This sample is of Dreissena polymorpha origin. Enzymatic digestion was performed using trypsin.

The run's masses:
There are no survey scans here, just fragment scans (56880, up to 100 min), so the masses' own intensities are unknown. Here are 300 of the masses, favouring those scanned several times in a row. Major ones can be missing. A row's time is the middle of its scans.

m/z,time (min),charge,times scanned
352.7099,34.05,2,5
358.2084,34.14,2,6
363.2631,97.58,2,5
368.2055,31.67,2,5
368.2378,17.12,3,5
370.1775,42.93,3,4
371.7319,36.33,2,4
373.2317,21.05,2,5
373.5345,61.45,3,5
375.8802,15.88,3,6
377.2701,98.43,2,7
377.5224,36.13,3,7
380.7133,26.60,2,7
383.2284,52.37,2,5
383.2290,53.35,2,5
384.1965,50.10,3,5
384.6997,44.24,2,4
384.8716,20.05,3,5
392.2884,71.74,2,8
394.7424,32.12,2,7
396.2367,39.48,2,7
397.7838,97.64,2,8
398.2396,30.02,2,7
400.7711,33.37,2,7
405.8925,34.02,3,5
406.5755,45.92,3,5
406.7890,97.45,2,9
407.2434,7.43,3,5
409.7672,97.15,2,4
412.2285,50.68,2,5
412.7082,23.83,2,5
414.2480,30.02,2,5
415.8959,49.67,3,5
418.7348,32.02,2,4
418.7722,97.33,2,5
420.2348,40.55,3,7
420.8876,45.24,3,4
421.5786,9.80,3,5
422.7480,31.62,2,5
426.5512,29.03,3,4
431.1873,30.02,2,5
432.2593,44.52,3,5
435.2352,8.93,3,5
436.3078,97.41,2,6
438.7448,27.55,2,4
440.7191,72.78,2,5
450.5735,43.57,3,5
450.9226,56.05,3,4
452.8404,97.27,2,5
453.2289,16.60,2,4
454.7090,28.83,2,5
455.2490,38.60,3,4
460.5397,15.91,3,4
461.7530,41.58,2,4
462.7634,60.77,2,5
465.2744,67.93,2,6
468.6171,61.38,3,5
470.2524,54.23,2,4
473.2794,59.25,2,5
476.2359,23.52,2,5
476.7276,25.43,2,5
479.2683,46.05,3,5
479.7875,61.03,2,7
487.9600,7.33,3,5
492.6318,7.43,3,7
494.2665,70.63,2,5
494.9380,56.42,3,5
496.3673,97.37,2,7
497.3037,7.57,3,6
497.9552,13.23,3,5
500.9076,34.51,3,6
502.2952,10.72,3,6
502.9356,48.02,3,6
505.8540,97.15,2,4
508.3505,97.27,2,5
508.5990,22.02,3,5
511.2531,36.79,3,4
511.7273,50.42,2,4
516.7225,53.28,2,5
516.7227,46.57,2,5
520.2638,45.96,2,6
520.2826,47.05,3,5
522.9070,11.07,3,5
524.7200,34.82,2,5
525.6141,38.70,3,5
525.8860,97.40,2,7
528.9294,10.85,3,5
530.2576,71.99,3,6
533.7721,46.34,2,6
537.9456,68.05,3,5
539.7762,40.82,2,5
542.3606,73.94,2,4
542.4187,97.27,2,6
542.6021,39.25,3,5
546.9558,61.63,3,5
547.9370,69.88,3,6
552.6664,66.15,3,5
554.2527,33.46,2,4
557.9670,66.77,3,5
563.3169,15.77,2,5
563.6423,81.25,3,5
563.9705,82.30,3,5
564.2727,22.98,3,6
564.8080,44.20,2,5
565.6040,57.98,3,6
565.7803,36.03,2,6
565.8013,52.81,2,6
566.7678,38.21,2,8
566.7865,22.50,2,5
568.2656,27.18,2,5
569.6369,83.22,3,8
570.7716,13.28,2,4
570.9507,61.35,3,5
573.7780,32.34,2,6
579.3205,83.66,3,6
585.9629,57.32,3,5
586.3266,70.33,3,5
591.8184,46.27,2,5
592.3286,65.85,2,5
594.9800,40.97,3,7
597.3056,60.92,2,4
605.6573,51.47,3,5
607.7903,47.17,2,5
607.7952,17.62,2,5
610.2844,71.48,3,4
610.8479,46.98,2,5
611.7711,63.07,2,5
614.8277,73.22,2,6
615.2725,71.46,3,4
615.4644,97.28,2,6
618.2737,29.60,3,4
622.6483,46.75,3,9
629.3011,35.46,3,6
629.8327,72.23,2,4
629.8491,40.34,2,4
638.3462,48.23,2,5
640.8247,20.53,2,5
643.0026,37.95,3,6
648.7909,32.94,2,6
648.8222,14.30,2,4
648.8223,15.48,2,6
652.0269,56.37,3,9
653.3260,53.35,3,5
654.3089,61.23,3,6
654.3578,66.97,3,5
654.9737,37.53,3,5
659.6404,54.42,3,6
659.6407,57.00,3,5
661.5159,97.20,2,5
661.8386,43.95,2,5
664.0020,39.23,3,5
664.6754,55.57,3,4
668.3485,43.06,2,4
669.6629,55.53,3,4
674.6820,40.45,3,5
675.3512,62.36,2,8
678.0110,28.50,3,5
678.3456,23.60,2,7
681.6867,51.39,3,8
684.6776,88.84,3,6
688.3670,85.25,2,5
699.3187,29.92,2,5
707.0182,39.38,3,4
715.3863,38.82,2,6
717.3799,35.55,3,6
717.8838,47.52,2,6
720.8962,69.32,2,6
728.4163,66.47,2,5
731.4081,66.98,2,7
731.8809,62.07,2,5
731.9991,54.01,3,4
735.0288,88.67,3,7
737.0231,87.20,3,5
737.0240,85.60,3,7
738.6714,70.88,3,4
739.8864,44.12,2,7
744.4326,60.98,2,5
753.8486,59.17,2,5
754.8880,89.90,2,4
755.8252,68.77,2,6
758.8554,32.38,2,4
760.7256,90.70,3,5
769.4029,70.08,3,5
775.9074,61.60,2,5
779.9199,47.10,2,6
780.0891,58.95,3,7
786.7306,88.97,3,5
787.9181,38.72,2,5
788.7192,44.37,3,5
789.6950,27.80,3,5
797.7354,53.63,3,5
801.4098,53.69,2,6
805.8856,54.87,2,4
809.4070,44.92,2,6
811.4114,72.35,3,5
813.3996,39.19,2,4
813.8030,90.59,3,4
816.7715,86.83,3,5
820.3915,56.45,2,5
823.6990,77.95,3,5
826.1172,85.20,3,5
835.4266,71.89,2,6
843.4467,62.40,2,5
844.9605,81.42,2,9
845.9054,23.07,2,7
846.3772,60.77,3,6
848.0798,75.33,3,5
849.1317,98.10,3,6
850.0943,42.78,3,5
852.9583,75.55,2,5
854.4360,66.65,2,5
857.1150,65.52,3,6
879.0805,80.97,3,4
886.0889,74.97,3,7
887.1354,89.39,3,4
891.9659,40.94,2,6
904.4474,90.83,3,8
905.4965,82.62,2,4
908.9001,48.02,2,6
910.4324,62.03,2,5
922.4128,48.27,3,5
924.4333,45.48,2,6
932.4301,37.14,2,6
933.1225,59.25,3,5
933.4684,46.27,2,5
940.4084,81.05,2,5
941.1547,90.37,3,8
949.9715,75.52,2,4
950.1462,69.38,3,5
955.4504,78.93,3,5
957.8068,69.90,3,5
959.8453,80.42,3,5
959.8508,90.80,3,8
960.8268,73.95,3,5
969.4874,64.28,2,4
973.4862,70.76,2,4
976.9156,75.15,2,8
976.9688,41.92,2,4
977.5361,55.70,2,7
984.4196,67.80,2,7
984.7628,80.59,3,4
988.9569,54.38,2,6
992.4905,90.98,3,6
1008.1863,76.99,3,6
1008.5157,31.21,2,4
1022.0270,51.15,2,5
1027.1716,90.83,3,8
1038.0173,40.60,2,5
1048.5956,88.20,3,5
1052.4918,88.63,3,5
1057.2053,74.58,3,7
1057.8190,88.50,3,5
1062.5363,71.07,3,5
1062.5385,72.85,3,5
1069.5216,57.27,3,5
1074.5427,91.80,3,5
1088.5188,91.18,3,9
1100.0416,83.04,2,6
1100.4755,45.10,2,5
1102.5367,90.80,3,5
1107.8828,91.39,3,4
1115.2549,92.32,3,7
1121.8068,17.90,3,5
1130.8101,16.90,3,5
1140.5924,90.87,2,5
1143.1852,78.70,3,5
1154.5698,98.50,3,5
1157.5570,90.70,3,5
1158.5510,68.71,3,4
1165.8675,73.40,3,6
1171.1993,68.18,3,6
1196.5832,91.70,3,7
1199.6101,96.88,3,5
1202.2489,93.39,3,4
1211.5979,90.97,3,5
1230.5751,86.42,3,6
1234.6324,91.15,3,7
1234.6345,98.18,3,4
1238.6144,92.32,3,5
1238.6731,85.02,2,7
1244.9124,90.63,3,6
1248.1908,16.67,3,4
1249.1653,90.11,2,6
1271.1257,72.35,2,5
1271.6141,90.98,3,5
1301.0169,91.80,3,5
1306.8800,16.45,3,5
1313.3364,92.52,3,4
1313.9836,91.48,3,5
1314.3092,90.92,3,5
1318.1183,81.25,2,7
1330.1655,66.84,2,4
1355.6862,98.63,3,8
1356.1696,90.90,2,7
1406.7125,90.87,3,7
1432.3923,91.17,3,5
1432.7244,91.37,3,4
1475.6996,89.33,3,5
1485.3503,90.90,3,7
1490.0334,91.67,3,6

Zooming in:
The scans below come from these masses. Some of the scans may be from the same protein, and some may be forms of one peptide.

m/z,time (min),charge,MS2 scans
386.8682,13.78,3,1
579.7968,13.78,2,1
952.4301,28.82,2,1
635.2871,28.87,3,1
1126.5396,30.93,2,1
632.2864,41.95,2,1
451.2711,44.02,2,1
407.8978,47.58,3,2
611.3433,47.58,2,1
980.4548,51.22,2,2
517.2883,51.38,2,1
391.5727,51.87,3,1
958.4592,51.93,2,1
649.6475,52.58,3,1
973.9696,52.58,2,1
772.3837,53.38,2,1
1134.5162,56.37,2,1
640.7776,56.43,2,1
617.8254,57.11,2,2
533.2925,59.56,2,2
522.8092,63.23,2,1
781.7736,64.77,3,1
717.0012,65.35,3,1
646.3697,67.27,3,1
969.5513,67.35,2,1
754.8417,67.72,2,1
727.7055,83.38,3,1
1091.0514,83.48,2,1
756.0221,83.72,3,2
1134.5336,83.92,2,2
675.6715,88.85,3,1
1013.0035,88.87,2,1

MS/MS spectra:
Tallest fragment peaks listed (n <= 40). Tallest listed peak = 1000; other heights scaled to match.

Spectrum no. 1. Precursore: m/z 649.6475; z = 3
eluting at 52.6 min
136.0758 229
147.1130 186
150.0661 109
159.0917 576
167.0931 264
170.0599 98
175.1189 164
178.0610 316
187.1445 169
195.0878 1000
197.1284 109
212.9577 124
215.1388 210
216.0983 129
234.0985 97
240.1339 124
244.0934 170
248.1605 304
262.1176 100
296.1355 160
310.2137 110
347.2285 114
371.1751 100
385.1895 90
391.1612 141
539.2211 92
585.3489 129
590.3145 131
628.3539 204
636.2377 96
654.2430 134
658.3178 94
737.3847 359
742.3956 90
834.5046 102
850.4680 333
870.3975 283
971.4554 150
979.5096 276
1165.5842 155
Marked peaks: [(147.11, "y1"), (248.16, "y2"), (347.23, "y3"), (590.31, "y5"), (737.38, "y6"), (850.47, "y7"), (979.51, "y8"), (1165.58, "y9"), (195.09, "b2"), (296.14, "b3"), (539.22, "b5"), (654.24, "b6"), (636.24, "b6-H2O"), (167.09, "a2"), (216.10, "int TN"), (244.09, "int NE"), (262.12, "int FN"), (391.16, "int FNE"), (159.09, "immonium W")]
Candidate peptides:
#1 GHTNEDKWEIFNEVTK: 0.99

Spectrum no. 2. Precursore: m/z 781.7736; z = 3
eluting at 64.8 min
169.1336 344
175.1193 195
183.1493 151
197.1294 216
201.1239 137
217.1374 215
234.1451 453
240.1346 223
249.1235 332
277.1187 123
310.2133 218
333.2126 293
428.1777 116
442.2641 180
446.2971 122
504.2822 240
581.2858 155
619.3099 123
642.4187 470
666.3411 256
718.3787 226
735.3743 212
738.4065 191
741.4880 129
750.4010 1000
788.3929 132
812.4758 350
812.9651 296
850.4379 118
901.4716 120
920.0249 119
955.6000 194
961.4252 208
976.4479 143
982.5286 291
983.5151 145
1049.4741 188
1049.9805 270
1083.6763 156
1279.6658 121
Marked peaks: [(234.15, "y2"), (333.21, "y3"), (446.30, "y4"), (642.42, "y6"), (741.49, "y7"), (1083.68, "y10"), (812.48, "y15++"), (277.12, "b2"), (504.28, "b4"), (619.31, "b5"), (718.38, "b6"), (249.12, "a2"), (310.21, "int PVI"), (428.18, "int PNSE"), (442.26, "int KVDV")]
Candidate peptides:
#1 FEKVDVPNSEIKDVVPVIVSK selected as M+2: 0.98

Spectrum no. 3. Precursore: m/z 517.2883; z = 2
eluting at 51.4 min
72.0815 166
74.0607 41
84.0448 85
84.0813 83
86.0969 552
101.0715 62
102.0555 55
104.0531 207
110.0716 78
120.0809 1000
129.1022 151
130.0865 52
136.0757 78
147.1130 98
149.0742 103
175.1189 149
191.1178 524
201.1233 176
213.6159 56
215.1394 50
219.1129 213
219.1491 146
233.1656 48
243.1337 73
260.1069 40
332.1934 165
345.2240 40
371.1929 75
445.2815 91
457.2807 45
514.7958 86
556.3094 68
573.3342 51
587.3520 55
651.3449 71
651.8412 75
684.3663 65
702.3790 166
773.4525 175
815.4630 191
Marked peaks: [(147.11, "y1"), (445.28, "y4"), (573.33, "y5"), (815.46, "y7"), (219.11, "b2"), (332.19, "b3"), (702.38, "b6"), (129.10, "y1-H2O"), (130.09, "y1-NH3"), (556.31, "y5-NH3"), (684.37, "b6-H2O"), (191.12, "a2"), (215.14, "int LE-CO"), (243.13, "int LE"), (371.19, "int LEQ"), (84.04, "immonium E-H2O"), (84.08, "immonium K-NH3"), (86.10, "immonium L/I"), (101.07, "immonium Q"), (102.06, "immonium E"), (120.08, "immonium F")]
Candidate peptides:
#1 AFLEQLGQK: 0.99

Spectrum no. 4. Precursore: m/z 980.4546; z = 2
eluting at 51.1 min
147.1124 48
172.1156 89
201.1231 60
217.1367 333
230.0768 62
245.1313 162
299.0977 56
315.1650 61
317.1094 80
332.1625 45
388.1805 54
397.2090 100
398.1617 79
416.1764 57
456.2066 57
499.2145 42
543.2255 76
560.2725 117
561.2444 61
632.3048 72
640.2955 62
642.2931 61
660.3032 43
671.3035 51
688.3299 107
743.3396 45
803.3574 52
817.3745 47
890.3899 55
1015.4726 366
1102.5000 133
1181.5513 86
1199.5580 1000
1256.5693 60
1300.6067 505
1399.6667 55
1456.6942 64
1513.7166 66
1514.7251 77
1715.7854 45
Marked peaks: [(147.11, "y1"), (397.21, "y3"), (560.27, "y4"), (688.33, "y5"), (817.37, "y6"), (1015.47, "y8"), (1102.50, "y9"), (1199.56, "y10"), (1300.61, "y11"), (1399.67, "y12"), (1456.69, "y13"), (1513.72, "y14"), (660.30, "b7"), (671.30, "y5-NH3"), (1181.55, "y10-H2O"), (543.23, "b6-H2O"), (642.29, "b7-H2O"), (743.34, "b8-H2O"), (632.30, "a7"), (201.12, "int VT"), (315.17, "int GGVT"), (456.21, "int PTEQ"), (640.30, "int PSPTEQ"), (1514.73, "y14 13C")]
Candidate peptides:
#1 M[Oxidation]LS[Formyl]AGGVTPSPTEQYSYK: 0.85
#2 other: 0.15

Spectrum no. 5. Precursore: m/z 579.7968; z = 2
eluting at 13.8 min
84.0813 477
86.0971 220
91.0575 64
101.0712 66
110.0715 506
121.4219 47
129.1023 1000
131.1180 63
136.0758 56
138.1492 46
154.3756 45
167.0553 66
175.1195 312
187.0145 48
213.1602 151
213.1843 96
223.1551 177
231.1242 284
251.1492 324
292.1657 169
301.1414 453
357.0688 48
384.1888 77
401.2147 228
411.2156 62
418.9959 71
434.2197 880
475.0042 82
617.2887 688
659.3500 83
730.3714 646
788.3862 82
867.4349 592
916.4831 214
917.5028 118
Marked peaks: [(175.12, "y1"), (401.21, "y3"), (617.29, "y5"), (730.37, "y6"), (867.43, "y7"), (434.22, "y7++"), (292.17, "b2"), (384.19, "y3-NH3"), (411.22, "b3-H2O"), (223.16, "int HL-CO"), (251.15, "int HL"), (84.08, "immonium K-NH3"), (86.10, "immonium L/I"), (110.07, "immonium H"), (136.08, "immonium Y")]
Candidate peptides:
#1 YKHLSEPER: 0.98

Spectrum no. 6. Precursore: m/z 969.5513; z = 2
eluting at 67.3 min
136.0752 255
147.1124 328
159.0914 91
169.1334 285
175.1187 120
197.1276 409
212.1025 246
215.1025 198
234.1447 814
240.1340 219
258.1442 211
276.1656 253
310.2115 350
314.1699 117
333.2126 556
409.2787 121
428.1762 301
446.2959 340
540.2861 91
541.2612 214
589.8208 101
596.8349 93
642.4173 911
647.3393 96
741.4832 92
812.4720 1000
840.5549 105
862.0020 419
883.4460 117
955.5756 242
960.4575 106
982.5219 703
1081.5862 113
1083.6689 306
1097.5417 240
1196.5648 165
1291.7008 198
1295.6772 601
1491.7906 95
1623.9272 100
Marked peaks: [(147.11, "y1"), (234.14, "y2"), (333.21, "y3"), (446.30, "y4"), (642.42, "y6"), (741.48, "y7"), (840.55, "y8"), (955.58, "y9"), (1083.67, "y10"), (1623.93, "y15"), (812.47, "y15++"), (862.00, "y16++"), (215.10, "b2"), (314.17, "b3"), (982.52, "b9"), (1097.54, "b10"), (1295.68, "b12"), (1491.79, "b14"), (169.13, "int VP-CO"), (197.13, "int VP"), (212.10, "int PN"), (310.21, "int PVI"), (409.28, "int VPVI"), (428.18, "int PNSE"), (541.26, "int PNSEI")]
Candidate peptides:
#1 VDVPNSEIKDVVPVIVSK selected as M+1: 0.99

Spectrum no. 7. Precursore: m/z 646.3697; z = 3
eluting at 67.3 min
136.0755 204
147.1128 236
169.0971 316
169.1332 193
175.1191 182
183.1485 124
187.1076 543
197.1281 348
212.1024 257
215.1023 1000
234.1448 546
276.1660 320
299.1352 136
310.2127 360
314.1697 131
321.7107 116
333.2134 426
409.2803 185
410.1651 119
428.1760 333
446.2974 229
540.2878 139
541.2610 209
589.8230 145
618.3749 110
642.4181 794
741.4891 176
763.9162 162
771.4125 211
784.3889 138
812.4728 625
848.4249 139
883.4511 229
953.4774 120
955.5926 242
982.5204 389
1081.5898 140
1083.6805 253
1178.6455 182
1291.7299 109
Marked peaks: [(147.11, "y1"), (234.14, "y2"), (333.21, "y3"), (446.30, "y4"), (642.42, "y6"), (321.71, "y6++"), (741.49, "y7"), (955.59, "y9"), (1083.68, "y10"), (812.47, "y15++"), (215.10, "b2"), (314.17, "b3"), (982.52, "b9"), (187.11, "a2"), (169.13, "int VP-CO"), (197.13, "int VP"), (212.10, "int PN"), (299.14, "int PNS"), (310.21, "int PVI"), (409.28, "int VPVI"), (428.18, "int PNSE"), (541.26, "int PNSEI")]
Candidate peptides:
#1 VDVPNSEIKDVVPVIVSK: 0.99

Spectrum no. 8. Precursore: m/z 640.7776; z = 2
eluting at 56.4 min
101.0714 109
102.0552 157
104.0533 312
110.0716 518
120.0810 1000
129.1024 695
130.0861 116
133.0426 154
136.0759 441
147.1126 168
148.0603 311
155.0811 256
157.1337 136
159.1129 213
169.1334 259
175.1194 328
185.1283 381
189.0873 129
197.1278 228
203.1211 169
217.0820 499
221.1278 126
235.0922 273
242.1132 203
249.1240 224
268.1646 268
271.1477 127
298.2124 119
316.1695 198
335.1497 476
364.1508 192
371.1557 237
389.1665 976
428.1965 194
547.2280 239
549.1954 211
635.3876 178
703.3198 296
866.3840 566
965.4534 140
Marked peaks: [(148.06, "y1"), (235.09, "y2"), (389.17, "y4"), (549.20, "y5"), (217.08, "b2"), (364.15, "b3"), (371.16, "y4-H2O"), (189.09, "a2"), (242.11, "int PGS"), (268.16, "int PVA"), (428.20, "int PVAC[Carbamidomethyl]"), (102.06, "immonium E"), (120.08, "immonium F"), (133.04, "immonium C(cam)")]
Candidate peptides:
#1 TDFTPVAC[Carbamidomethyl]PGSE: 0.99

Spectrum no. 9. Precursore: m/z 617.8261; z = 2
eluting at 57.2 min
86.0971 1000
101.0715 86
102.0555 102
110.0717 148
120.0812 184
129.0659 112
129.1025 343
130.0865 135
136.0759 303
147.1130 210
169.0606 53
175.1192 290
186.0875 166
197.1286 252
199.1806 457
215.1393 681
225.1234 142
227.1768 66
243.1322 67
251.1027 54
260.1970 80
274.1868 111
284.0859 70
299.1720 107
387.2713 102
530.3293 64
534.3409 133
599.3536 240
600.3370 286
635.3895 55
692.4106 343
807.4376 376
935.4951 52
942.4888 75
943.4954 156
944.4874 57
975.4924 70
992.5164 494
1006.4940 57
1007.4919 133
Marked peaks: [(175.12, "y1"), (274.19, "y2"), (387.27, "y3"), (534.34, "y4"), (635.39, "y5"), (692.41, "y6"), (807.44, "y7"), (935.50, "y8"), (992.52, "y9"), (243.13, "b2"), (975.49, "y9-NH3"), (225.12, "b2-H2O"), (102.06, "a1"), (215.14, "a2"), (186.09, "int GQ"), (299.17, "int IGQ"), (86.10, "immonium L/I"), (101.07, "immonium Q"), (120.08, "immonium F")]
Candidate peptides:
#1 EIGQDGTFLVR: 0.99

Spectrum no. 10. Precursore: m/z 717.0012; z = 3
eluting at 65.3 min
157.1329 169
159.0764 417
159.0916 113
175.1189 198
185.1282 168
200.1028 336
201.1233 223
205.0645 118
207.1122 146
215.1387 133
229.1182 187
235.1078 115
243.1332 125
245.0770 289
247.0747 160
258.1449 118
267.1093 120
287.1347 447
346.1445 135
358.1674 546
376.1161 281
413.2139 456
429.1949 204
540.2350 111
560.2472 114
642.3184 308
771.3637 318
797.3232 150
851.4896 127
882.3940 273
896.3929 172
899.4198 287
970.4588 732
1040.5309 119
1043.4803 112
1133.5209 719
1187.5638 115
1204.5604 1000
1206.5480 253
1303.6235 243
Marked peaks: [(413.21, "y3"), (207.11, "y3++"), (642.32, "y5"), (771.36, "y6"), (899.42, "y7"), (970.46, "y8"), (1133.52, "y9"), (1204.56, "y10"), (1303.62, "y11"), (159.08, "b2"), (287.13, "b3"), (358.17, "b4"), (258.14, "y2-H2O"), (882.39, "y7-NH3"), (157.13, "int AI-CO"), (185.13, "int AI"), (200.10, "int AQ"), (215.14, "int IE-CO"), (235.11, "int AY"), (243.13, "int IE"), (245.08, "int ED"), (247.07, "int DM"), (267.11, "int HE"), (346.14, "int DMV"), (376.12, "int EDM"), (429.19, "int AIED")]
Candidate peptides:
#1 SAQAIEDMVAYAQETQHEK: 0.99

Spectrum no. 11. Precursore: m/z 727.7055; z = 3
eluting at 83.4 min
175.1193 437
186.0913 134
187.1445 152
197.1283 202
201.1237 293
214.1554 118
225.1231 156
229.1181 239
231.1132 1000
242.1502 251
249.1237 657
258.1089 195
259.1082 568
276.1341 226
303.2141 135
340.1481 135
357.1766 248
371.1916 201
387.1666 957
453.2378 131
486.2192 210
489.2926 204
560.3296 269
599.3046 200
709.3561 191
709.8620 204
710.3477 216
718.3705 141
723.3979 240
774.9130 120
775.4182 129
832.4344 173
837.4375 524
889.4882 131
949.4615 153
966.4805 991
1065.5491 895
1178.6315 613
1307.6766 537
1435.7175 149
Marked peaks: [(175.12, "y1"), (303.21, "y2"), (489.29, "y3"), (560.33, "y4"), (723.40, "y5"), (837.44, "y6"), (966.48, "y7"), (1065.55, "y8"), (1178.63, "y9"), (1307.68, "y10"), (718.37, "y11++"), (774.91, "y12++"), (832.43, "y13++"), (949.46, "y7-NH3"), (709.86, "y11-NH3++"), (259.11, "b2-H2O"), (387.17, "b3-H2O"), (249.12, "a2"), (201.12, "int LD-CO"), (214.16, "int QL-CO"), (229.12, "int LD"), (242.15, "int QL"), (258.11, "int QE"), (276.13, "int FQ"), (357.18, "int QLD"), (371.19, "int LQE"), (486.22, "int DLQE"), (775.42, "y12++ 13C")]
Candidate peptides:
#1 EFQLDLQELVENYAWKR: 0.99

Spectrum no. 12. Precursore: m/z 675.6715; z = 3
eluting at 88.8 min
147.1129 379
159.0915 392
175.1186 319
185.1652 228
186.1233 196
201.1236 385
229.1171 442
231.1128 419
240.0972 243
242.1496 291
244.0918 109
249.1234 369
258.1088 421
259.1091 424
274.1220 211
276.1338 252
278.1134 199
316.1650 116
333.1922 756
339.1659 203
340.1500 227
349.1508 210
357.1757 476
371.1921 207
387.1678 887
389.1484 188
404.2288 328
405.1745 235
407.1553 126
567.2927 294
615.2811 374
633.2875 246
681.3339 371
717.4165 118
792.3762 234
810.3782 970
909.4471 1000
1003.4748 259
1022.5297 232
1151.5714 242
Relative to scan 11, this peptide measures about 156.10 Da lighter. Shifted by that mass: that scan's y2 to 147.11 (y1 here), y3 to 333.19 (y2 here), y4 to 404.23 (y3 here), y5 to 567.29 (y4 here), y6 to 681.33 (y5 here).
Marked peaks: [(147.11, "y1"), (333.19, "y2"), (404.23, "y3"), (567.29, "y4"), (681.33, "y5"), (810.38, "y6"), (909.45, "y7"), (1022.53, "y8"), (1151.57, "y9"), (405.17, "b3"), (633.29, "b5"), (1003.47, "b8"), (316.17, "y2-NH3"), (259.11, "b2-H2O"), (387.17, "b3-H2O"), (615.28, "b5-H2O"), (249.12, "a2"), (201.12, "int LD-CO"), (229.12, "int LD"), (240.10, "int QE-H2O"), (242.15, "int QL"), (244.09, "int EN"), (258.11, "int QE"), (276.13, "int FQ"), (278.11, "int NY"), (349.15, "int NYA"), (357.18, "int QLD"), (371.19, "int LQE"), (389.15, "int ENY-H2O"), (407.16, "int ENY"), (159.09, "immonium W")]
Candidate peptides:
#1 EFQLDLQELVENYAWK: 0.99

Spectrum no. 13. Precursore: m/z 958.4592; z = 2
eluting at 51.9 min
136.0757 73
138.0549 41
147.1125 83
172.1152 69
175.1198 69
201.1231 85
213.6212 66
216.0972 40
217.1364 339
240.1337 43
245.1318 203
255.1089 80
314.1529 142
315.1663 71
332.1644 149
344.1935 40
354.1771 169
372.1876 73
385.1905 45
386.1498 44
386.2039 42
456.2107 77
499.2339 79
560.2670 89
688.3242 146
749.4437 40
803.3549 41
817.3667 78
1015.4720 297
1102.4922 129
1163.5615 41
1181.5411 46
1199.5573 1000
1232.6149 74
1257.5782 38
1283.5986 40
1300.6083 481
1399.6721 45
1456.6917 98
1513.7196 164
Against scan 4, this peptide measures about 43.99 Da lighter. Shared peaks include scan 4's y6, y8, y9, y10, y11, y12, y13 and y14.
Marked peaks: [(147.11, "y1"), (560.27, "y4"), (688.32, "y5"), (817.37, "y6"), (1015.47, "y8"), (1102.49, "y9"), (1199.56, "y10"), (1300.61, "y11"), (1399.67, "y12"), (1456.69, "y13"), (1513.72, "y14"), (245.13, "b2"), (332.16, "b3"), (1181.54, "y10-H2O"), (1283.60, "y11-NH3"), (314.15, "b3-H2O"), (385.19, "b4-H2O"), (499.23, "b6-H2O"), (217.14, "a2"), (201.12, "int LS"), (216.10, "int SAG"), (315.17, "int GGVT"), (456.21, "int PTEQ"), (136.08, "immonium Y")]
Candidate peptides:
#1 MLSAGGVTPSPTEQYSYK: 0.99

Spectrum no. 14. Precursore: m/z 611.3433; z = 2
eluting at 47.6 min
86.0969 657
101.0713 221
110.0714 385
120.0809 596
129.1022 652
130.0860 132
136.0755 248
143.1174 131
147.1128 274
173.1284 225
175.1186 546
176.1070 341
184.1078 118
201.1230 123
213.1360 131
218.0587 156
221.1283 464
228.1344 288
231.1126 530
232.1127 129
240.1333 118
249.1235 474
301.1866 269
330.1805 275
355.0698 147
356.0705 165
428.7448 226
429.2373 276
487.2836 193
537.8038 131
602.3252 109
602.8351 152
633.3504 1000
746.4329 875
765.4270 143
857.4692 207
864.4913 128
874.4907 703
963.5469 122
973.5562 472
Marked peaks: [(175.12, "y1"), (633.35, "y5"), (746.43, "y6"), (874.49, "y7"), (973.56, "y8"), (487.28, "y8++"), (537.80, "y9++"), (249.12, "b2"), (857.47, "y7-NH3"), (429.24, "y7-NH3++"), (231.11, "b2-H2O"), (330.18, "b3-H2O"), (221.13, "a2"), (173.13, "int TV-CO"), (201.12, "int TV"), (218.06, "int GC[Carbamidomethyl]"), (228.13, "int VQ"), (86.10, "immonium L/I"), (101.07, "immonium Q"), (120.08, "immonium F")]
Candidate peptides:
#1 FTVQLGC[Carbamidomethyl]IKR: 0.99

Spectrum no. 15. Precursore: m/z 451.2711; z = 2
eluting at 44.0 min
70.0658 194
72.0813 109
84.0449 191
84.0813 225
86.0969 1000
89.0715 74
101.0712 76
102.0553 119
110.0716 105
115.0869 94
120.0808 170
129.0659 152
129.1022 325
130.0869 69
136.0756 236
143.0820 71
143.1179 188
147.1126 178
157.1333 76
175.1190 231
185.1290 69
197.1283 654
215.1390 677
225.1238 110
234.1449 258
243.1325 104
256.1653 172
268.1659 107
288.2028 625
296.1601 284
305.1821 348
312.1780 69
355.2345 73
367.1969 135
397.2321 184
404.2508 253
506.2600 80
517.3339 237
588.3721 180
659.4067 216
Marked peaks: [(147.11, "y1"), (234.14, "y2"), (305.18, "y3"), (404.25, "y4"), (517.33, "y5"), (588.37, "y6"), (659.41, "y7"), (243.13, "b2"), (129.10, "y1-H2O"), (130.09, "y1-NH3"), (225.12, "b2-H2O"), (296.16, "b3-H2O"), (367.20, "b4-H2O"), (102.06, "a1"), (215.14, "a2"), (115.09, "int AA-CO"), (143.08, "int AA"), (157.13, "int LA-CO"), (185.13, "int LA"), (256.17, "int LAA"), (355.23, "int AALV"), (72.08, "immonium V"), (84.04, "immonium E-H2O"), (84.08, "immonium K-NH3"), (86.10, "immonium L/I")]
Candidate peptides:
#1 ELAALVASK: 0.99

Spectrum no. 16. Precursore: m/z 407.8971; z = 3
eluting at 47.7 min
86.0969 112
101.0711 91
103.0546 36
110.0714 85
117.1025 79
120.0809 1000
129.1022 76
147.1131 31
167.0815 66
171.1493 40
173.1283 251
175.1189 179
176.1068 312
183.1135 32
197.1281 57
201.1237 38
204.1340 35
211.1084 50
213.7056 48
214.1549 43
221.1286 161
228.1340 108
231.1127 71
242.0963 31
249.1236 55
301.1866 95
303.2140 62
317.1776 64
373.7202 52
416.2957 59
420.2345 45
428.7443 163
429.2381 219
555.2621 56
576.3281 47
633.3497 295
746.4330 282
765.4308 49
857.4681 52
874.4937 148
Same neutral mass as scan 14, in a different charge state and at about the same time. Shared peaks include scan 14's b2, y1, y5, y6 and y7.
Marked peaks: [(175.12, "y1"), (303.21, "y2"), (416.30, "y3"), (576.33, "y4"), (633.35, "y5"), (317.18, "y5++"), (746.43, "y6"), (373.72, "y6++"), (874.49, "y7"), (249.12, "b2"), (857.47, "y7-NH3"), (429.24, "y7-NH3++"), (231.11, "b2-H2O"), (221.13, "a2"), (173.13, "int TV-CO"), (183.11, "int TV-H2O"), (201.12, "int TV"), (228.13, "int VQ"), (86.10, "immonium L/I"), (101.07, "immonium Q"), (120.08, "immonium F")]
Candidate peptides:
#1 FTVQLGC[Carbamidomethyl]IKR: 0.99

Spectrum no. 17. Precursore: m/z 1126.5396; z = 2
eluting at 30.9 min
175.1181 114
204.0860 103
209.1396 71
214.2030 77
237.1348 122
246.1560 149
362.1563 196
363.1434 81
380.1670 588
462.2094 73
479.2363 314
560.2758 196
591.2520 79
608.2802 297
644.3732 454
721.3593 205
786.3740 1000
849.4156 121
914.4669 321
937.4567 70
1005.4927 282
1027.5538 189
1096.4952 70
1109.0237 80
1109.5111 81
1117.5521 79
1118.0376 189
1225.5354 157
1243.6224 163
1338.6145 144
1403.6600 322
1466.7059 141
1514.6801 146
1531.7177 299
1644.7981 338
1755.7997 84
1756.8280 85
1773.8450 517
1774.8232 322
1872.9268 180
Marked peaks: [(175.12, "y1"), (246.16, "y2"), (560.28, "y5"), (786.37, "y7"), (914.47, "y8"), (1027.55, "y9"), (1243.62, "y11"), (1403.66, "y12"), (1531.72, "y13"), (1644.80, "y14"), (1773.85, "y15"), (1872.93, "y16"), (1005.49, "y17++"), (380.17, "b3"), (479.24, "b4"), (608.28, "b5"), (721.36, "b6"), (849.42, "b7"), (1096.50, "b9"), (1225.54, "b10"), (1338.61, "b11"), (1466.71, "b12"), (1514.68, "y13-NH3"), (1756.83, "y15-NH3"), (362.16, "b3-H2O"), (363.14, "b3-NH3"), (462.21, "b4-NH3"), (591.25, "b5-NH3"), (1117.55, "parent-H2O++"), (1118.04, "parent-NH3++"), (209.14, "int HV-CO"), (237.13, "int HV")]
Candidate peptides:
#1 NQHVELQC[Carbamidomethyl]SEIKPEANEAR: 0.99

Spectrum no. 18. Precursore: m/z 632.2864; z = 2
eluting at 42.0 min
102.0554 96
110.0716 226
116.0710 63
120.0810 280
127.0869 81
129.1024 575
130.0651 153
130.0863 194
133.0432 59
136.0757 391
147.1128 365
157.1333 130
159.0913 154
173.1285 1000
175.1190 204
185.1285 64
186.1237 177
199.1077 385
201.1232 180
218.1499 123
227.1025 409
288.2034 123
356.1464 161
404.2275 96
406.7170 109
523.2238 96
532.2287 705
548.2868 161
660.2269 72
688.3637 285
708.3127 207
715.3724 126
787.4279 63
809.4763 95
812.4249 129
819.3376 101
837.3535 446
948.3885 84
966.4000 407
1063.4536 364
Marked peaks: [(147.11, "y1"), (218.15, "y2"), (404.23, "y3"), (548.29, "y5"), (708.31, "y6"), (837.35, "y7"), (966.40, "y8"), (1063.45, "y9"), (532.23, "y9++"), (201.12, "b2"), (129.10, "y1-H2O"), (130.09, "y1-NH3"), (819.34, "y7-H2O"), (948.39, "y8-H2O"), (523.22, "y9-H2O++"), (173.13, "a2"), (199.11, "int PE-CO"), (227.10, "int PE"), (356.15, "int PEE"), (660.23, "int PEEC[Carbamidomethyl]GS"), (102.06, "immonium E"), (133.04, "immonium C(cam)"), (159.09, "immonium W")]
Candidate peptides:
#1 SLPEEC[Carbamidomethyl]GSWAK: 0.99

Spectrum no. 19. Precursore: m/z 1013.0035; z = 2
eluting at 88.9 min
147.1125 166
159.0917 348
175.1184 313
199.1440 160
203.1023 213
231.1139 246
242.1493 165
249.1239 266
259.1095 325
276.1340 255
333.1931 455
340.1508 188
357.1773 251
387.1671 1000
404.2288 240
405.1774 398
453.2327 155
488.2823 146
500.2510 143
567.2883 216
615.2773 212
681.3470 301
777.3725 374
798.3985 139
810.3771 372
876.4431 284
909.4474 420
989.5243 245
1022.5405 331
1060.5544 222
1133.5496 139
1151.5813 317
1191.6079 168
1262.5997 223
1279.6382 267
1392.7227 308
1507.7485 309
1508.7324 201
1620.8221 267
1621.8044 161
The same neutral mass as scan 12, in a different charge state and at about the same time. The peaks in common include scan 12's y2, y3, y4, y5, y6, y7, y8 and y9.
Marked peaks: [(147.11, "y1"), (333.19, "y2"), (404.23, "y3"), (567.29, "y4"), (681.35, "y5"), (810.38, "y6"), (909.45, "y7"), (1022.54, "y8"), (1151.58, "y9"), (1279.64, "y10"), (1392.72, "y11"), (1507.75, "y12"), (1620.82, "y13"), (405.18, "b3"), (1621.80, "b13"), (1133.55, "y9-H2O"), (1262.60, "y10-NH3"), (259.11, "b2-H2O"), (387.17, "b3-H2O"), (500.25, "b4-H2O"), (615.28, "b5-H2O"), (249.12, "a2"), (242.15, "int QL"), (276.13, "int FQ"), (357.18, "int QLD"), (159.09, "immonium W")]
Candidate peptides:
#1 EFQLDLQELVENYAWK: 0.99

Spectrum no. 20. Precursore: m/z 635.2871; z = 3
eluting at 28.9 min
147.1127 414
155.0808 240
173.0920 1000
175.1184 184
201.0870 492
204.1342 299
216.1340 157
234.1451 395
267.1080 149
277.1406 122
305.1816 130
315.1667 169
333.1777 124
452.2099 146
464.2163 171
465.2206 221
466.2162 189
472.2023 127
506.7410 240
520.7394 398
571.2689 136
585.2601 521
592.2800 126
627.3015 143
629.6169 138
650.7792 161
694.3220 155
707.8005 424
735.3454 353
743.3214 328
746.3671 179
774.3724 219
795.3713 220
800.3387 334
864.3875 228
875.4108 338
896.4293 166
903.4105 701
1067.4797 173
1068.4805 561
Marked peaks: [(147.11, "y1"), (234.15, "y2"), (305.18, "y3"), (735.35, "y7"), (864.39, "y8"), (627.30, "b5"), (774.37, "b6"), (903.41, "b7"), (452.21, "b7++"), (520.74, "b8++"), (585.26, "b9++"), (650.78, "b10++"), (707.80, "b11++"), (743.32, "b12++"), (800.34, "b13++"), (216.13, "y2-H2O"), (277.14, "b2-NH3"), (875.41, "a7"), (629.62, "parent-NH3+++"), (267.11, "int EH")]
Candidate peptides:
#1 HRFEGFEHEMNANASK: 0.99

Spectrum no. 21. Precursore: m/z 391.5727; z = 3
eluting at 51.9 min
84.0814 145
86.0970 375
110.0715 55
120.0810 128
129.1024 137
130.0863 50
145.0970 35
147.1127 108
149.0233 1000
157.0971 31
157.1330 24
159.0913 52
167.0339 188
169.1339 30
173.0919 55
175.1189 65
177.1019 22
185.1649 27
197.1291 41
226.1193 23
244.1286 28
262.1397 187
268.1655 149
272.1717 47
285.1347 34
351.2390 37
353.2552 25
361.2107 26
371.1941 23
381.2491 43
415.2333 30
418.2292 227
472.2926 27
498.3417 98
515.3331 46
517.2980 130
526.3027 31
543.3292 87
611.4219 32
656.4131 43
Marked peaks: [(147.11, "y1"), (262.14, "y2"), (361.21, "y3"), (418.23, "y4"), (517.30, "y5"), (472.29, "b4"), (543.33, "b5"), (272.17, "b5++"), (656.41, "b6"), (129.10, "y1-H2O"), (130.09, "y1-NH3"), (244.13, "y2-H2O"), (526.30, "b5-NH3"), (515.33, "a5"), (268.17, "int PVA"), (371.19, "int VGVD"), (381.25, "int PVAI"), (415.23, "int FPVA"), (84.08, "immonium K-NH3"), (86.10, "immonium L/I"), (120.08, "immonium F")]
Candidate peptides:
#1 KFPVAIVGVDK: 0.99

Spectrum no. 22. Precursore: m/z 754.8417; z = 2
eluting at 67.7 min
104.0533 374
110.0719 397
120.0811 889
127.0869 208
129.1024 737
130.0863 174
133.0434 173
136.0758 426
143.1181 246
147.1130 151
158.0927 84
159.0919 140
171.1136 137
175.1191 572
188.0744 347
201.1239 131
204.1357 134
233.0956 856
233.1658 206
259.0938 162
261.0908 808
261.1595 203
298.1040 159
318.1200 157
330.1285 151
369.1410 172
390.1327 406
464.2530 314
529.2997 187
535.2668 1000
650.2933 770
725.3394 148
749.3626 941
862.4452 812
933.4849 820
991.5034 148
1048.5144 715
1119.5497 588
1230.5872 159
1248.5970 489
Marked peaks: [(175.12, "y1"), (535.27, "y4"), (650.29, "y5"), (749.36, "y6"), (862.45, "y7"), (933.48, "y8"), (1048.51, "y9"), (1119.55, "y10"), (1248.60, "y11"), (261.09, "b2"), (390.13, "b3"), (158.09, "y1-NH3"), (318.12, "y2-NH3"), (1230.59, "y11-H2O"), (233.10, "a2"), (201.12, "int SL"), (259.09, "int EE"), (330.13, "int EEA"), (104.05, "immonium M"), (133.04, "immonium C(cam)")]
Candidate peptides:
#1 MEEADALVDSLC[Carbamidomethyl]R: 0.99

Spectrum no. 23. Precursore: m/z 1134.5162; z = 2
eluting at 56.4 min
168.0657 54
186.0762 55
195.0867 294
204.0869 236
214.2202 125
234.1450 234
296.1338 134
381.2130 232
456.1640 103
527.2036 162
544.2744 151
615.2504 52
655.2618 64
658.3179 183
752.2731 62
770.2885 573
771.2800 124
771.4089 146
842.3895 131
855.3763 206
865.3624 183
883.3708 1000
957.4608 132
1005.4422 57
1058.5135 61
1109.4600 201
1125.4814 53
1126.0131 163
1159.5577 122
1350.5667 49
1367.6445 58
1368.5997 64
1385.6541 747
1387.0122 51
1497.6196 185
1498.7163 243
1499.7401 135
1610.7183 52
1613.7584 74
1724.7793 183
Marked peaks: [(234.15, "y2"), (381.21, "y3"), (544.27, "y4"), (658.32, "y5"), (771.41, "y6"), (957.46, "y8"), (1058.51, "y9"), (1159.56, "y10"), (1385.65, "y12"), (1498.72, "y13"), (1613.76, "y14"), (195.09, "b2"), (296.13, "b3"), (456.16, "b4"), (527.20, "b5"), (655.26, "b6"), (770.29, "b7"), (883.37, "b8"), (1109.46, "b10"), (1368.60, "b13"), (1497.62, "b14"), (1610.72, "b15"), (1724.78, "b16"), (1367.64, "y12-H2O"), (752.27, "b7-H2O"), (865.36, "b8-H2O"), (1350.57, "b13-H2O"), (855.38, "a8"), (1126.01, "parent-NH3++")]
Candidate peptides:
#1 HGTC[Carbamidomethyl]AQDLPETTGELNYFSK: 0.99

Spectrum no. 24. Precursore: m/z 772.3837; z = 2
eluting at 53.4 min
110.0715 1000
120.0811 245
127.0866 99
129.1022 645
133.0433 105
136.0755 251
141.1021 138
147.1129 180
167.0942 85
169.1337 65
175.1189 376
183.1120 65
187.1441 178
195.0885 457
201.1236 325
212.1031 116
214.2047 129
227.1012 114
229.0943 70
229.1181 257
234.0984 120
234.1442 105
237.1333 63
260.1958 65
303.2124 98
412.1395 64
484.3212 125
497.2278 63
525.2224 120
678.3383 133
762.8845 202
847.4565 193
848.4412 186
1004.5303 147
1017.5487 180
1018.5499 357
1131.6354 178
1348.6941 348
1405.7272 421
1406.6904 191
Marked peaks: [(175.12, "y1"), (1017.55, "y11"), (195.09, "b2"), (412.14, "b4"), (525.22, "b5"), (234.10, "b3-H2O"), (167.09, "a2"), (497.23, "a5"), (110.07, "immonium H"), (133.04, "immonium C(cam)"), (1018.55, "y11 13C")]
Candidate peptides:
#1 HGGC[Carbamidomethyl]LGLGLAAMGTAR selected as M+2: 0.80
#2 other: 0.20

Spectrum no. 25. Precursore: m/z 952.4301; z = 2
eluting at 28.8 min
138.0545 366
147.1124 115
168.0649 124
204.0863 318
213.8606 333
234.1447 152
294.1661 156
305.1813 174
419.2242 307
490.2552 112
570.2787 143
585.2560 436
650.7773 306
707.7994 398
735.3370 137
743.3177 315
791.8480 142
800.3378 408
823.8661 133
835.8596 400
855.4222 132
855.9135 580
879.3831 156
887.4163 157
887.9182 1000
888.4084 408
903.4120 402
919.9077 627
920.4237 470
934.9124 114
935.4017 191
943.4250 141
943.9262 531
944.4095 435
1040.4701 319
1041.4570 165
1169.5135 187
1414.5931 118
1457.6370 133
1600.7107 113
The same neutral mass as scan 20, in a different charge state and at about the same time. The peaks in common include scan 20's b10++, b11++, b12++, b13++, y1, y2, y3 and y7.
Marked peaks: [(147.11, "y1"), (234.14, "y2"), (305.18, "y3"), (419.22, "y4"), (490.26, "y5"), (735.34, "y7"), (294.17, "b2"), (570.28, "b4"), (903.41, "b7"), (1040.47, "b8"), (1169.51, "b9"), (585.26, "b9++"), (650.78, "b10++"), (1414.59, "b11"), (707.80, "b11++"), (743.32, "b12++"), (800.34, "b13++"), (835.86, "b14++"), (879.38, "b15++"), (943.43, "parent-H2O++"), (943.93, "parent-NH3++")]
Candidate peptides:
#1 HRFEGFEHEMNANASK: 0.99

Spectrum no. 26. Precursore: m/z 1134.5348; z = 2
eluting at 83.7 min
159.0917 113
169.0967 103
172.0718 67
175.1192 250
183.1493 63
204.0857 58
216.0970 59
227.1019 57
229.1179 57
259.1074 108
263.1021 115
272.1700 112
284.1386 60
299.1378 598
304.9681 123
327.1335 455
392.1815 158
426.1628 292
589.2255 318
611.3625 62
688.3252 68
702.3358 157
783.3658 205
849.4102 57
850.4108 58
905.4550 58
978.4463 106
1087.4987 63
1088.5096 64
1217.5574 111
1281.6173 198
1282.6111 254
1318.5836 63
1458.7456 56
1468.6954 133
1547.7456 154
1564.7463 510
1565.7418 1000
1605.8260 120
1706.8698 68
Marked peaks: [(702.34, "y6"), (849.41, "y7"), (978.45, "y8"), (1281.62, "y11"), (1564.75, "y13"), (327.13, "b2"), (589.23, "b4"), (1547.75, "y13-NH3"), (299.14, "a2"), (426.16, "int YFD"), (159.09, "immonium W"), (850.41, "y7 13C"), (1282.61, "y11 13C"), (1565.74, "y13 13C")]
Candidate peptides:
#1 YYFDIPWGFVEFSHETTK selected as M+2: 0.90

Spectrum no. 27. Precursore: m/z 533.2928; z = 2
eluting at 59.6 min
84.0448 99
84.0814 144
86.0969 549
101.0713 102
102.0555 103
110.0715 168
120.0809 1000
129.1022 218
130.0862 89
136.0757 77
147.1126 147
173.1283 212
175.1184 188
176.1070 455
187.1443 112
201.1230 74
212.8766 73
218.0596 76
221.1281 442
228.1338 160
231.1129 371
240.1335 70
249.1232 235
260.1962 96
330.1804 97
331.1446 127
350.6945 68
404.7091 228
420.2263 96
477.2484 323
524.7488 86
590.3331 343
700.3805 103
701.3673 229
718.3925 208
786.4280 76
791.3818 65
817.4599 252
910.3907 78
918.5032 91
Relative to scan 16, the neutral mass is about 156.10 Da lighter. The peaks in common include that scan's b2. Moved by the same mass: scan 16's y2 to 147.11 (y1 here), y3 to 260.20 (y2 here), y4 to 420.23 (y3 here), y5 to 477.25 (y4 here), y6 to 590.33 (y5 here).
Marked peaks: [(147.11, "y1"), (260.20, "y2"), (420.23, "y3"), (477.25, "y4"), (590.33, "y5"), (718.39, "y6"), (817.46, "y7"), (918.50, "y8"), (249.12, "b2"), (129.10, "y1-H2O"), (130.09, "y1-NH3"), (701.37, "y6-NH3"), (231.11, "b2-H2O"), (330.18, "b3-H2O"), (221.13, "a2"), (173.13, "int TV-CO"), (201.12, "int TV"), (218.06, "int GC[Carbamidomethyl]"), (228.13, "int VQ"), (331.14, "int LGC[Carbamidomethyl]"), (84.04, "immonium Q-NH3"), (84.08, "immonium K-NH3"), (86.10, "immonium L/I"), (101.07, "immonium Q"), (120.08, "immonium F")]
Candidate peptides:
#1 FTVQLGC[Carbamidomethyl]IK: 0.99

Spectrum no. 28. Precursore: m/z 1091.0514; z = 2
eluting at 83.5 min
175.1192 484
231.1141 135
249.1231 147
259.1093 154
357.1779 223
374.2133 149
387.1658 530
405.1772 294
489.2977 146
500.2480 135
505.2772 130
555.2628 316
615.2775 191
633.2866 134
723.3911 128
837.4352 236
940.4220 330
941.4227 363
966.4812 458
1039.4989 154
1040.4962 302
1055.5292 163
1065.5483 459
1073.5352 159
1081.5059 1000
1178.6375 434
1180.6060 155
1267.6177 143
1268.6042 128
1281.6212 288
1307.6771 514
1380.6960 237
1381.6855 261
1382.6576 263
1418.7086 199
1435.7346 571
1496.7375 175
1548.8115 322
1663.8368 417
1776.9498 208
Same neutral mass as scan 11, at another charge and at about the same time. Shared peaks include scan 11's y1, y3, y5, y6, y7, y8, y9 and y10.
Marked peaks: [(175.12, "y1"), (489.30, "y3"), (723.39, "y5"), (837.44, "y6"), (966.48, "y7"), (1065.55, "y8"), (1178.64, "y9"), (1307.68, "y10"), (1435.73, "y11"), (1548.81, "y12"), (1663.84, "y13"), (1776.95, "y14"), (405.18, "b3"), (633.29, "b5"), (1418.71, "y11-NH3"), (259.11, "b2-H2O"), (387.17, "b3-H2O"), (500.25, "b4-H2O"), (615.28, "b5-H2O"), (249.12, "a2"), (357.18, "int QLD")]
Candidate peptides:
#1 EFQLDLQELVENYAWKR: 0.99

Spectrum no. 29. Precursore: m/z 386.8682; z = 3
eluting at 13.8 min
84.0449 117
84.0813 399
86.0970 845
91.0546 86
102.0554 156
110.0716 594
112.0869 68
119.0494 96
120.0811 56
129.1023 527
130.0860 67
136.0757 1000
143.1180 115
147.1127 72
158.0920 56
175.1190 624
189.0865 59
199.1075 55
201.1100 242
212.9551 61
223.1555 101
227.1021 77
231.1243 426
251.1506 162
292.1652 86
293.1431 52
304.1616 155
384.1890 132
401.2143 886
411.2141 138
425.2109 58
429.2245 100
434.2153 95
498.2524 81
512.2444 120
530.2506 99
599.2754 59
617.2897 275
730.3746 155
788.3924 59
The same neutral mass as scan 5, in a different charge state and at about the same time. The peaks in common include that scan's b2, y1, y3, y5, y6 and y7++.
Marked peaks: [(175.12, "y1"), (304.16, "y2"), (401.21, "y3"), (201.11, "y3++"), (617.29, "y5"), (730.37, "y6"), (434.22, "y7++"), (292.17, "b2"), (429.22, "b3"), (158.09, "y1-NH3"), (384.19, "y3-NH3"), (512.24, "y4-H2O"), (599.28, "y5-H2O"), (425.21, "y7-H2O++"), (411.21, "b3-H2O"), (199.11, "int EP-CO"), (223.16, "int HL-CO"), (227.10, "int EP"), (251.15, "int HL"), (84.04, "immonium E-H2O"), (84.08, "immonium K-NH3"), (86.10, "immonium L/I"), (102.06, "immonium E"), (110.07, "immonium H"), (112.09, "immonium R-NH3"), (136.08, "immonium Y")]
Candidate peptides:
#1 YKHLSEPER: 0.99

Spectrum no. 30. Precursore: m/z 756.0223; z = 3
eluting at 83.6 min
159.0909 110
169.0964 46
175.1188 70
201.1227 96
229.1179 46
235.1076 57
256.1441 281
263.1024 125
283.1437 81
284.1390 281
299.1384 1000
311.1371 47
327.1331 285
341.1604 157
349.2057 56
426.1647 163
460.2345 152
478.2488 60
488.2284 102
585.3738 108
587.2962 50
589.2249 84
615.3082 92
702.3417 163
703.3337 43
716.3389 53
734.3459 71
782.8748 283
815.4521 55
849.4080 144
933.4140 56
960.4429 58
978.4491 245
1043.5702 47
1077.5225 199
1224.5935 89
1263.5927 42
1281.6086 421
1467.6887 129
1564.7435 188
Marked peaks: [(349.21, "y3"), (478.25, "y4"), (615.31, "y5"), (702.34, "y6"), (849.41, "y7"), (978.45, "y8"), (1077.52, "y9"), (1224.59, "y10"), (1281.61, "y11"), (1467.69, "y12"), (734.35, "y12++"), (782.87, "y13++"), (327.13, "b2"), (589.22, "b4"), (460.23, "y4-H2O"), (960.44, "y8-H2O"), (1263.59, "y11-H2O"), (299.14, "a2"), (201.12, "int DI-CO"), (229.12, "int DI"), (235.11, "int FS"), (256.14, "int PW-CO"), (263.10, "int FD"), (283.14, "int YF-CO"), (284.14, "int PW"), (311.14, "int YF"), (341.16, "int PWG"), (426.16, "int YFD"), (488.23, "int PWGF"), (587.30, "int PWGFV"), (716.34, "int PWGFVE"), (159.09, "immonium W")]
Candidate peptides:
#1 YYFDIPWGFVEFSHETTK: 0.99

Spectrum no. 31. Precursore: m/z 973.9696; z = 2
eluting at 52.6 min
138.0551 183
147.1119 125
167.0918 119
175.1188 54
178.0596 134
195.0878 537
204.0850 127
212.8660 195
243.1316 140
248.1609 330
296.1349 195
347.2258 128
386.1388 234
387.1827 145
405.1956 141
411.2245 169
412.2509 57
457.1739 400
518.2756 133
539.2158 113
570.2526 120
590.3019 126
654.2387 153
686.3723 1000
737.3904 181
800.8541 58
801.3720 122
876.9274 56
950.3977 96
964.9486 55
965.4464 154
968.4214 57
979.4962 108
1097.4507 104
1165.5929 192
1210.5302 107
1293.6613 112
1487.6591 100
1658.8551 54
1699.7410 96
The same neutral mass as scan 1, in a different charge state and at about the same time. Recurring here: scan 1's b6, y1, y2, y3, y5, y6, y8 and y9.
Marked peaks: [(147.11, "y1"), (248.16, "y2"), (347.23, "y3"), (590.30, "y5"), (737.39, "y6"), (979.50, "y8"), (1165.59, "y9"), (1293.66, "y10"), (876.93, "y14++"), (195.09, "b2"), (296.13, "b3"), (539.22, "b5"), (654.24, "b6"), (968.42, "b8"), (1097.45, "b9"), (1210.53, "b10"), (800.85, "b13++"), (1699.74, "b14"), (950.40, "b8-H2O"), (167.09, "a2"), (964.95, "parent-H2O++"), (965.45, "parent-NH3++"), (243.13, "int EI")]
Candidate peptides:
#1 GHTNEDKWEIFNEVTK: 0.99

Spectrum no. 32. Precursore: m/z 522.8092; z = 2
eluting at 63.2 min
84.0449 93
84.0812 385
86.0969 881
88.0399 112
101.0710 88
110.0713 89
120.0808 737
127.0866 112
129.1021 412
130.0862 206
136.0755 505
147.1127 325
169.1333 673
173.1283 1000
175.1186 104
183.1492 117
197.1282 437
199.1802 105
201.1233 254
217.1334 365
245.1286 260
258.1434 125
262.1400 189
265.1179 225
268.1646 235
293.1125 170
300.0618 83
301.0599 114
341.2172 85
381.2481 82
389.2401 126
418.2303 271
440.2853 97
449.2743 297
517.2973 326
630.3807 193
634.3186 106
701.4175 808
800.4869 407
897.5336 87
Compared with scan 21, the neutral mass is about 128.09 Da lighter. The peaks in common include scan 21's y1, y2, y4 and y5.
Marked peaks: [(147.11, "y1"), (262.14, "y2"), (418.23, "y4"), (517.30, "y5"), (630.38, "y6"), (701.42, "y7"), (800.49, "y8"), (897.53, "y9"), (449.27, "y9++"), (245.13, "b2"), (129.10, "y1-H2O"), (130.09, "y1-NH3"), (217.13, "a2"), (169.13, "int PV-CO"), (197.13, "int PV"), (268.16, "int PVA"), (341.22, "int AIVG"), (381.25, "int PVAI"), (84.08, "immonium K-NH3"), (86.10, "immonium L/I"), (88.04, "immonium D"), (120.08, "immonium F")]
Candidate peptides:
#1 FPVAIVGVDK: 0.99

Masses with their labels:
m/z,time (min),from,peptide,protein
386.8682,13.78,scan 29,YKHLSEPER,26S proteasome non-ATPase regulatory subunit 1/RPN2 N-terminal domain-containing protein (A0A9D4G390)
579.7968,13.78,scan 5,YKHLSEPER,26S proteasome non-ATPase regulatory subunit 1/RPN2 N-terminal domain-containing protein (A0A9D4G390)
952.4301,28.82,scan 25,HRFEGFEHEMNANASK,Uncharacterized protein (A0A9D4LF77)
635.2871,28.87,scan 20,HRFEGFEHEMNANASK,Uncharacterized protein (A0A9D4LF77)
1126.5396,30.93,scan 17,NQHVELQC[Carbamidomethyl]SEIKPEANEAR,Uncharacterized protein (A0A9D4JGZ5)
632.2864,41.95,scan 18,SLPEEC[Carbamidomethyl]GSWAK,Pyruvate carboxyltransferase domain-containing protein (A0A9D4CZA3)
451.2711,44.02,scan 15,ELAALVASK,26S proteasome non-ATPase regulatory subunit 1/RPN2 N-terminal domain-containing protein (A0A9D4G390)
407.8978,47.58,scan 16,FTVQLGC[Carbamidomethyl]IKR,Uncharacterized protein (A0A9D4JGZ5)
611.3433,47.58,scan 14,FTVQLGC[Carbamidomethyl]IKR,Uncharacterized protein (A0A9D4JGZ5)
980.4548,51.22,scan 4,M[Oxidation]LS[Formyl]AGGVTPSPTEQYSYK,Uncharacterized protein (A0A9D4GV94)
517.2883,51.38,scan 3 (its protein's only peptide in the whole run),AFLEQLGQK,Uncharacterized protein (A0A9D4RVZ9) (rests on one peptide)
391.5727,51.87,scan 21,KFPVAIVGVDK,SH2 domain-containing protein (A0A9D4IXH9)
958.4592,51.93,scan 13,MLSAGGVTPSPTEQYSYK,Uncharacterized protein (A0A9D4GV94)
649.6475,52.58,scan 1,GHTNEDKWEIFNEVTK,Pyruvate carboxyltransferase domain-containing protein (A0A9D4CZA3)
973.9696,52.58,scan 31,GHTNEDKWEIFNEVTK,Pyruvate carboxyltransferase domain-containing protein (A0A9D4CZA3)
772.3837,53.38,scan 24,HGGC[Carbamidomethyl]LGLGLAAMGTAR selected as M+2 (uncertain),"26S proteasome non-ATPase regulatory subunit 1/RPN2 N-terminal domain-containing protein (A0A9D4G390), if the peptide is right"
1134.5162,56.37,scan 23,HGTC[Carbamidomethyl]AQDLPETTGELNYFSK,Uncharacterized protein (A0A9D4GV94)
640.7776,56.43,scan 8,TDFTPVAC[Carbamidomethyl]PGSE,Uncharacterized protein (A0A9D4GV94)
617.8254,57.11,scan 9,EIGQDGTFLVR,SH2 domain-containing protein (A0A9D4IXH9)
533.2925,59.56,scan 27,FTVQLGC[Carbamidomethyl]IK,Uncharacterized protein (A0A9D4JGZ5)
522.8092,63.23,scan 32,FPVAIVGVDK,SH2 domain-containing protein (A0A9D4IXH9)
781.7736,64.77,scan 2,FEKVDVPNSEIKDVVPVIVSK selected as M+2,Uncharacterized protein (A0A9D4JGZ5)
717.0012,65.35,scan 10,SAQAIEDMVAYAQETQHEK,26S proteasome non-ATPase regulatory subunit 1/RPN2 N-terminal domain-containing protein (A0A9D4G390)
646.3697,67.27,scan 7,VDVPNSEIKDVVPVIVSK,Uncharacterized protein (A0A9D4JGZ5)
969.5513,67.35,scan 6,VDVPNSEIKDVVPVIVSK selected as M+1,Uncharacterized protein (A0A9D4JGZ5)
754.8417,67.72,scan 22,MEEADALVDSLC[Carbamidomethyl]R,26S proteasome non-ATPase regulatory subunit 1/RPN2 N-terminal domain-containing protein (A0A9D4G390)
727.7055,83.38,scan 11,EFQLDLQELVENYAWKR,Uncharacterized protein (A0A9D4JGZ5)
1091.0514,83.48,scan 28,EFQLDLQELVENYAWKR,Uncharacterized protein (A0A9D4JGZ5)
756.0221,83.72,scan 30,YYFDIPWGFVEFSHETTK,Uncharacterized protein (A0A9D4JGZ5)
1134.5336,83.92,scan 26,YYFDIPWGFVEFSHETTK selected as M+2,Uncharacterized protein (A0A9D4JGZ5)
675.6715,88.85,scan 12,EFQLDLQELVENYAWK,Uncharacterized protein (A0A9D4JGZ5)
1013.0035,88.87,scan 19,EFQLDLQELVENYAWK,Uncharacterized protein (A0A9D4JGZ5)

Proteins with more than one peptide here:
- Scans 1, 18 and 31: 2 peptides of Pyruvate carboxyltransferase domain-containing protein (DPMN_042806, A0A9D4CZA3). These scans cover residues 49-64 and 219-229 of its 438 residues.
- Scans 2, 6, 7, 11, 12, 14, 16, 17, 19, 26, 27, 28 and 30: 8 peptides of Uncharacterized protein (DPMN_138111, A0A9D4JGZ5). These scans cover residues 5-31, 39-56, 226-246 and 256-274 of its 281 residues.
- Scans 4, 8, 13 and 23: 3 peptides of Uncharacterized protein (DPMN_126191, A0A9D4GV94). These scans cover residues 117-136, 149-166 and 208-219 of its 271 residues.
- Scans 5, 10, 15, 22 and 29: 4 peptides of 26S proteasome non-ATPase regulatory subunit 1/RPN2 N-terminal domain-containing protein (DPMN_138149, A0A9D4G390). These scans cover residues 59-67, 324-332, 541-559 and 576-588 of its 622 residues. Scan 24 may belong here too.
- Scans 9, 21 and 32: 3 peptides of SH2 domain-containing protein (DPMN_168722, A0A9D4IXH9). These scans cover residues 356-366 and 452-462 of its 462 residues.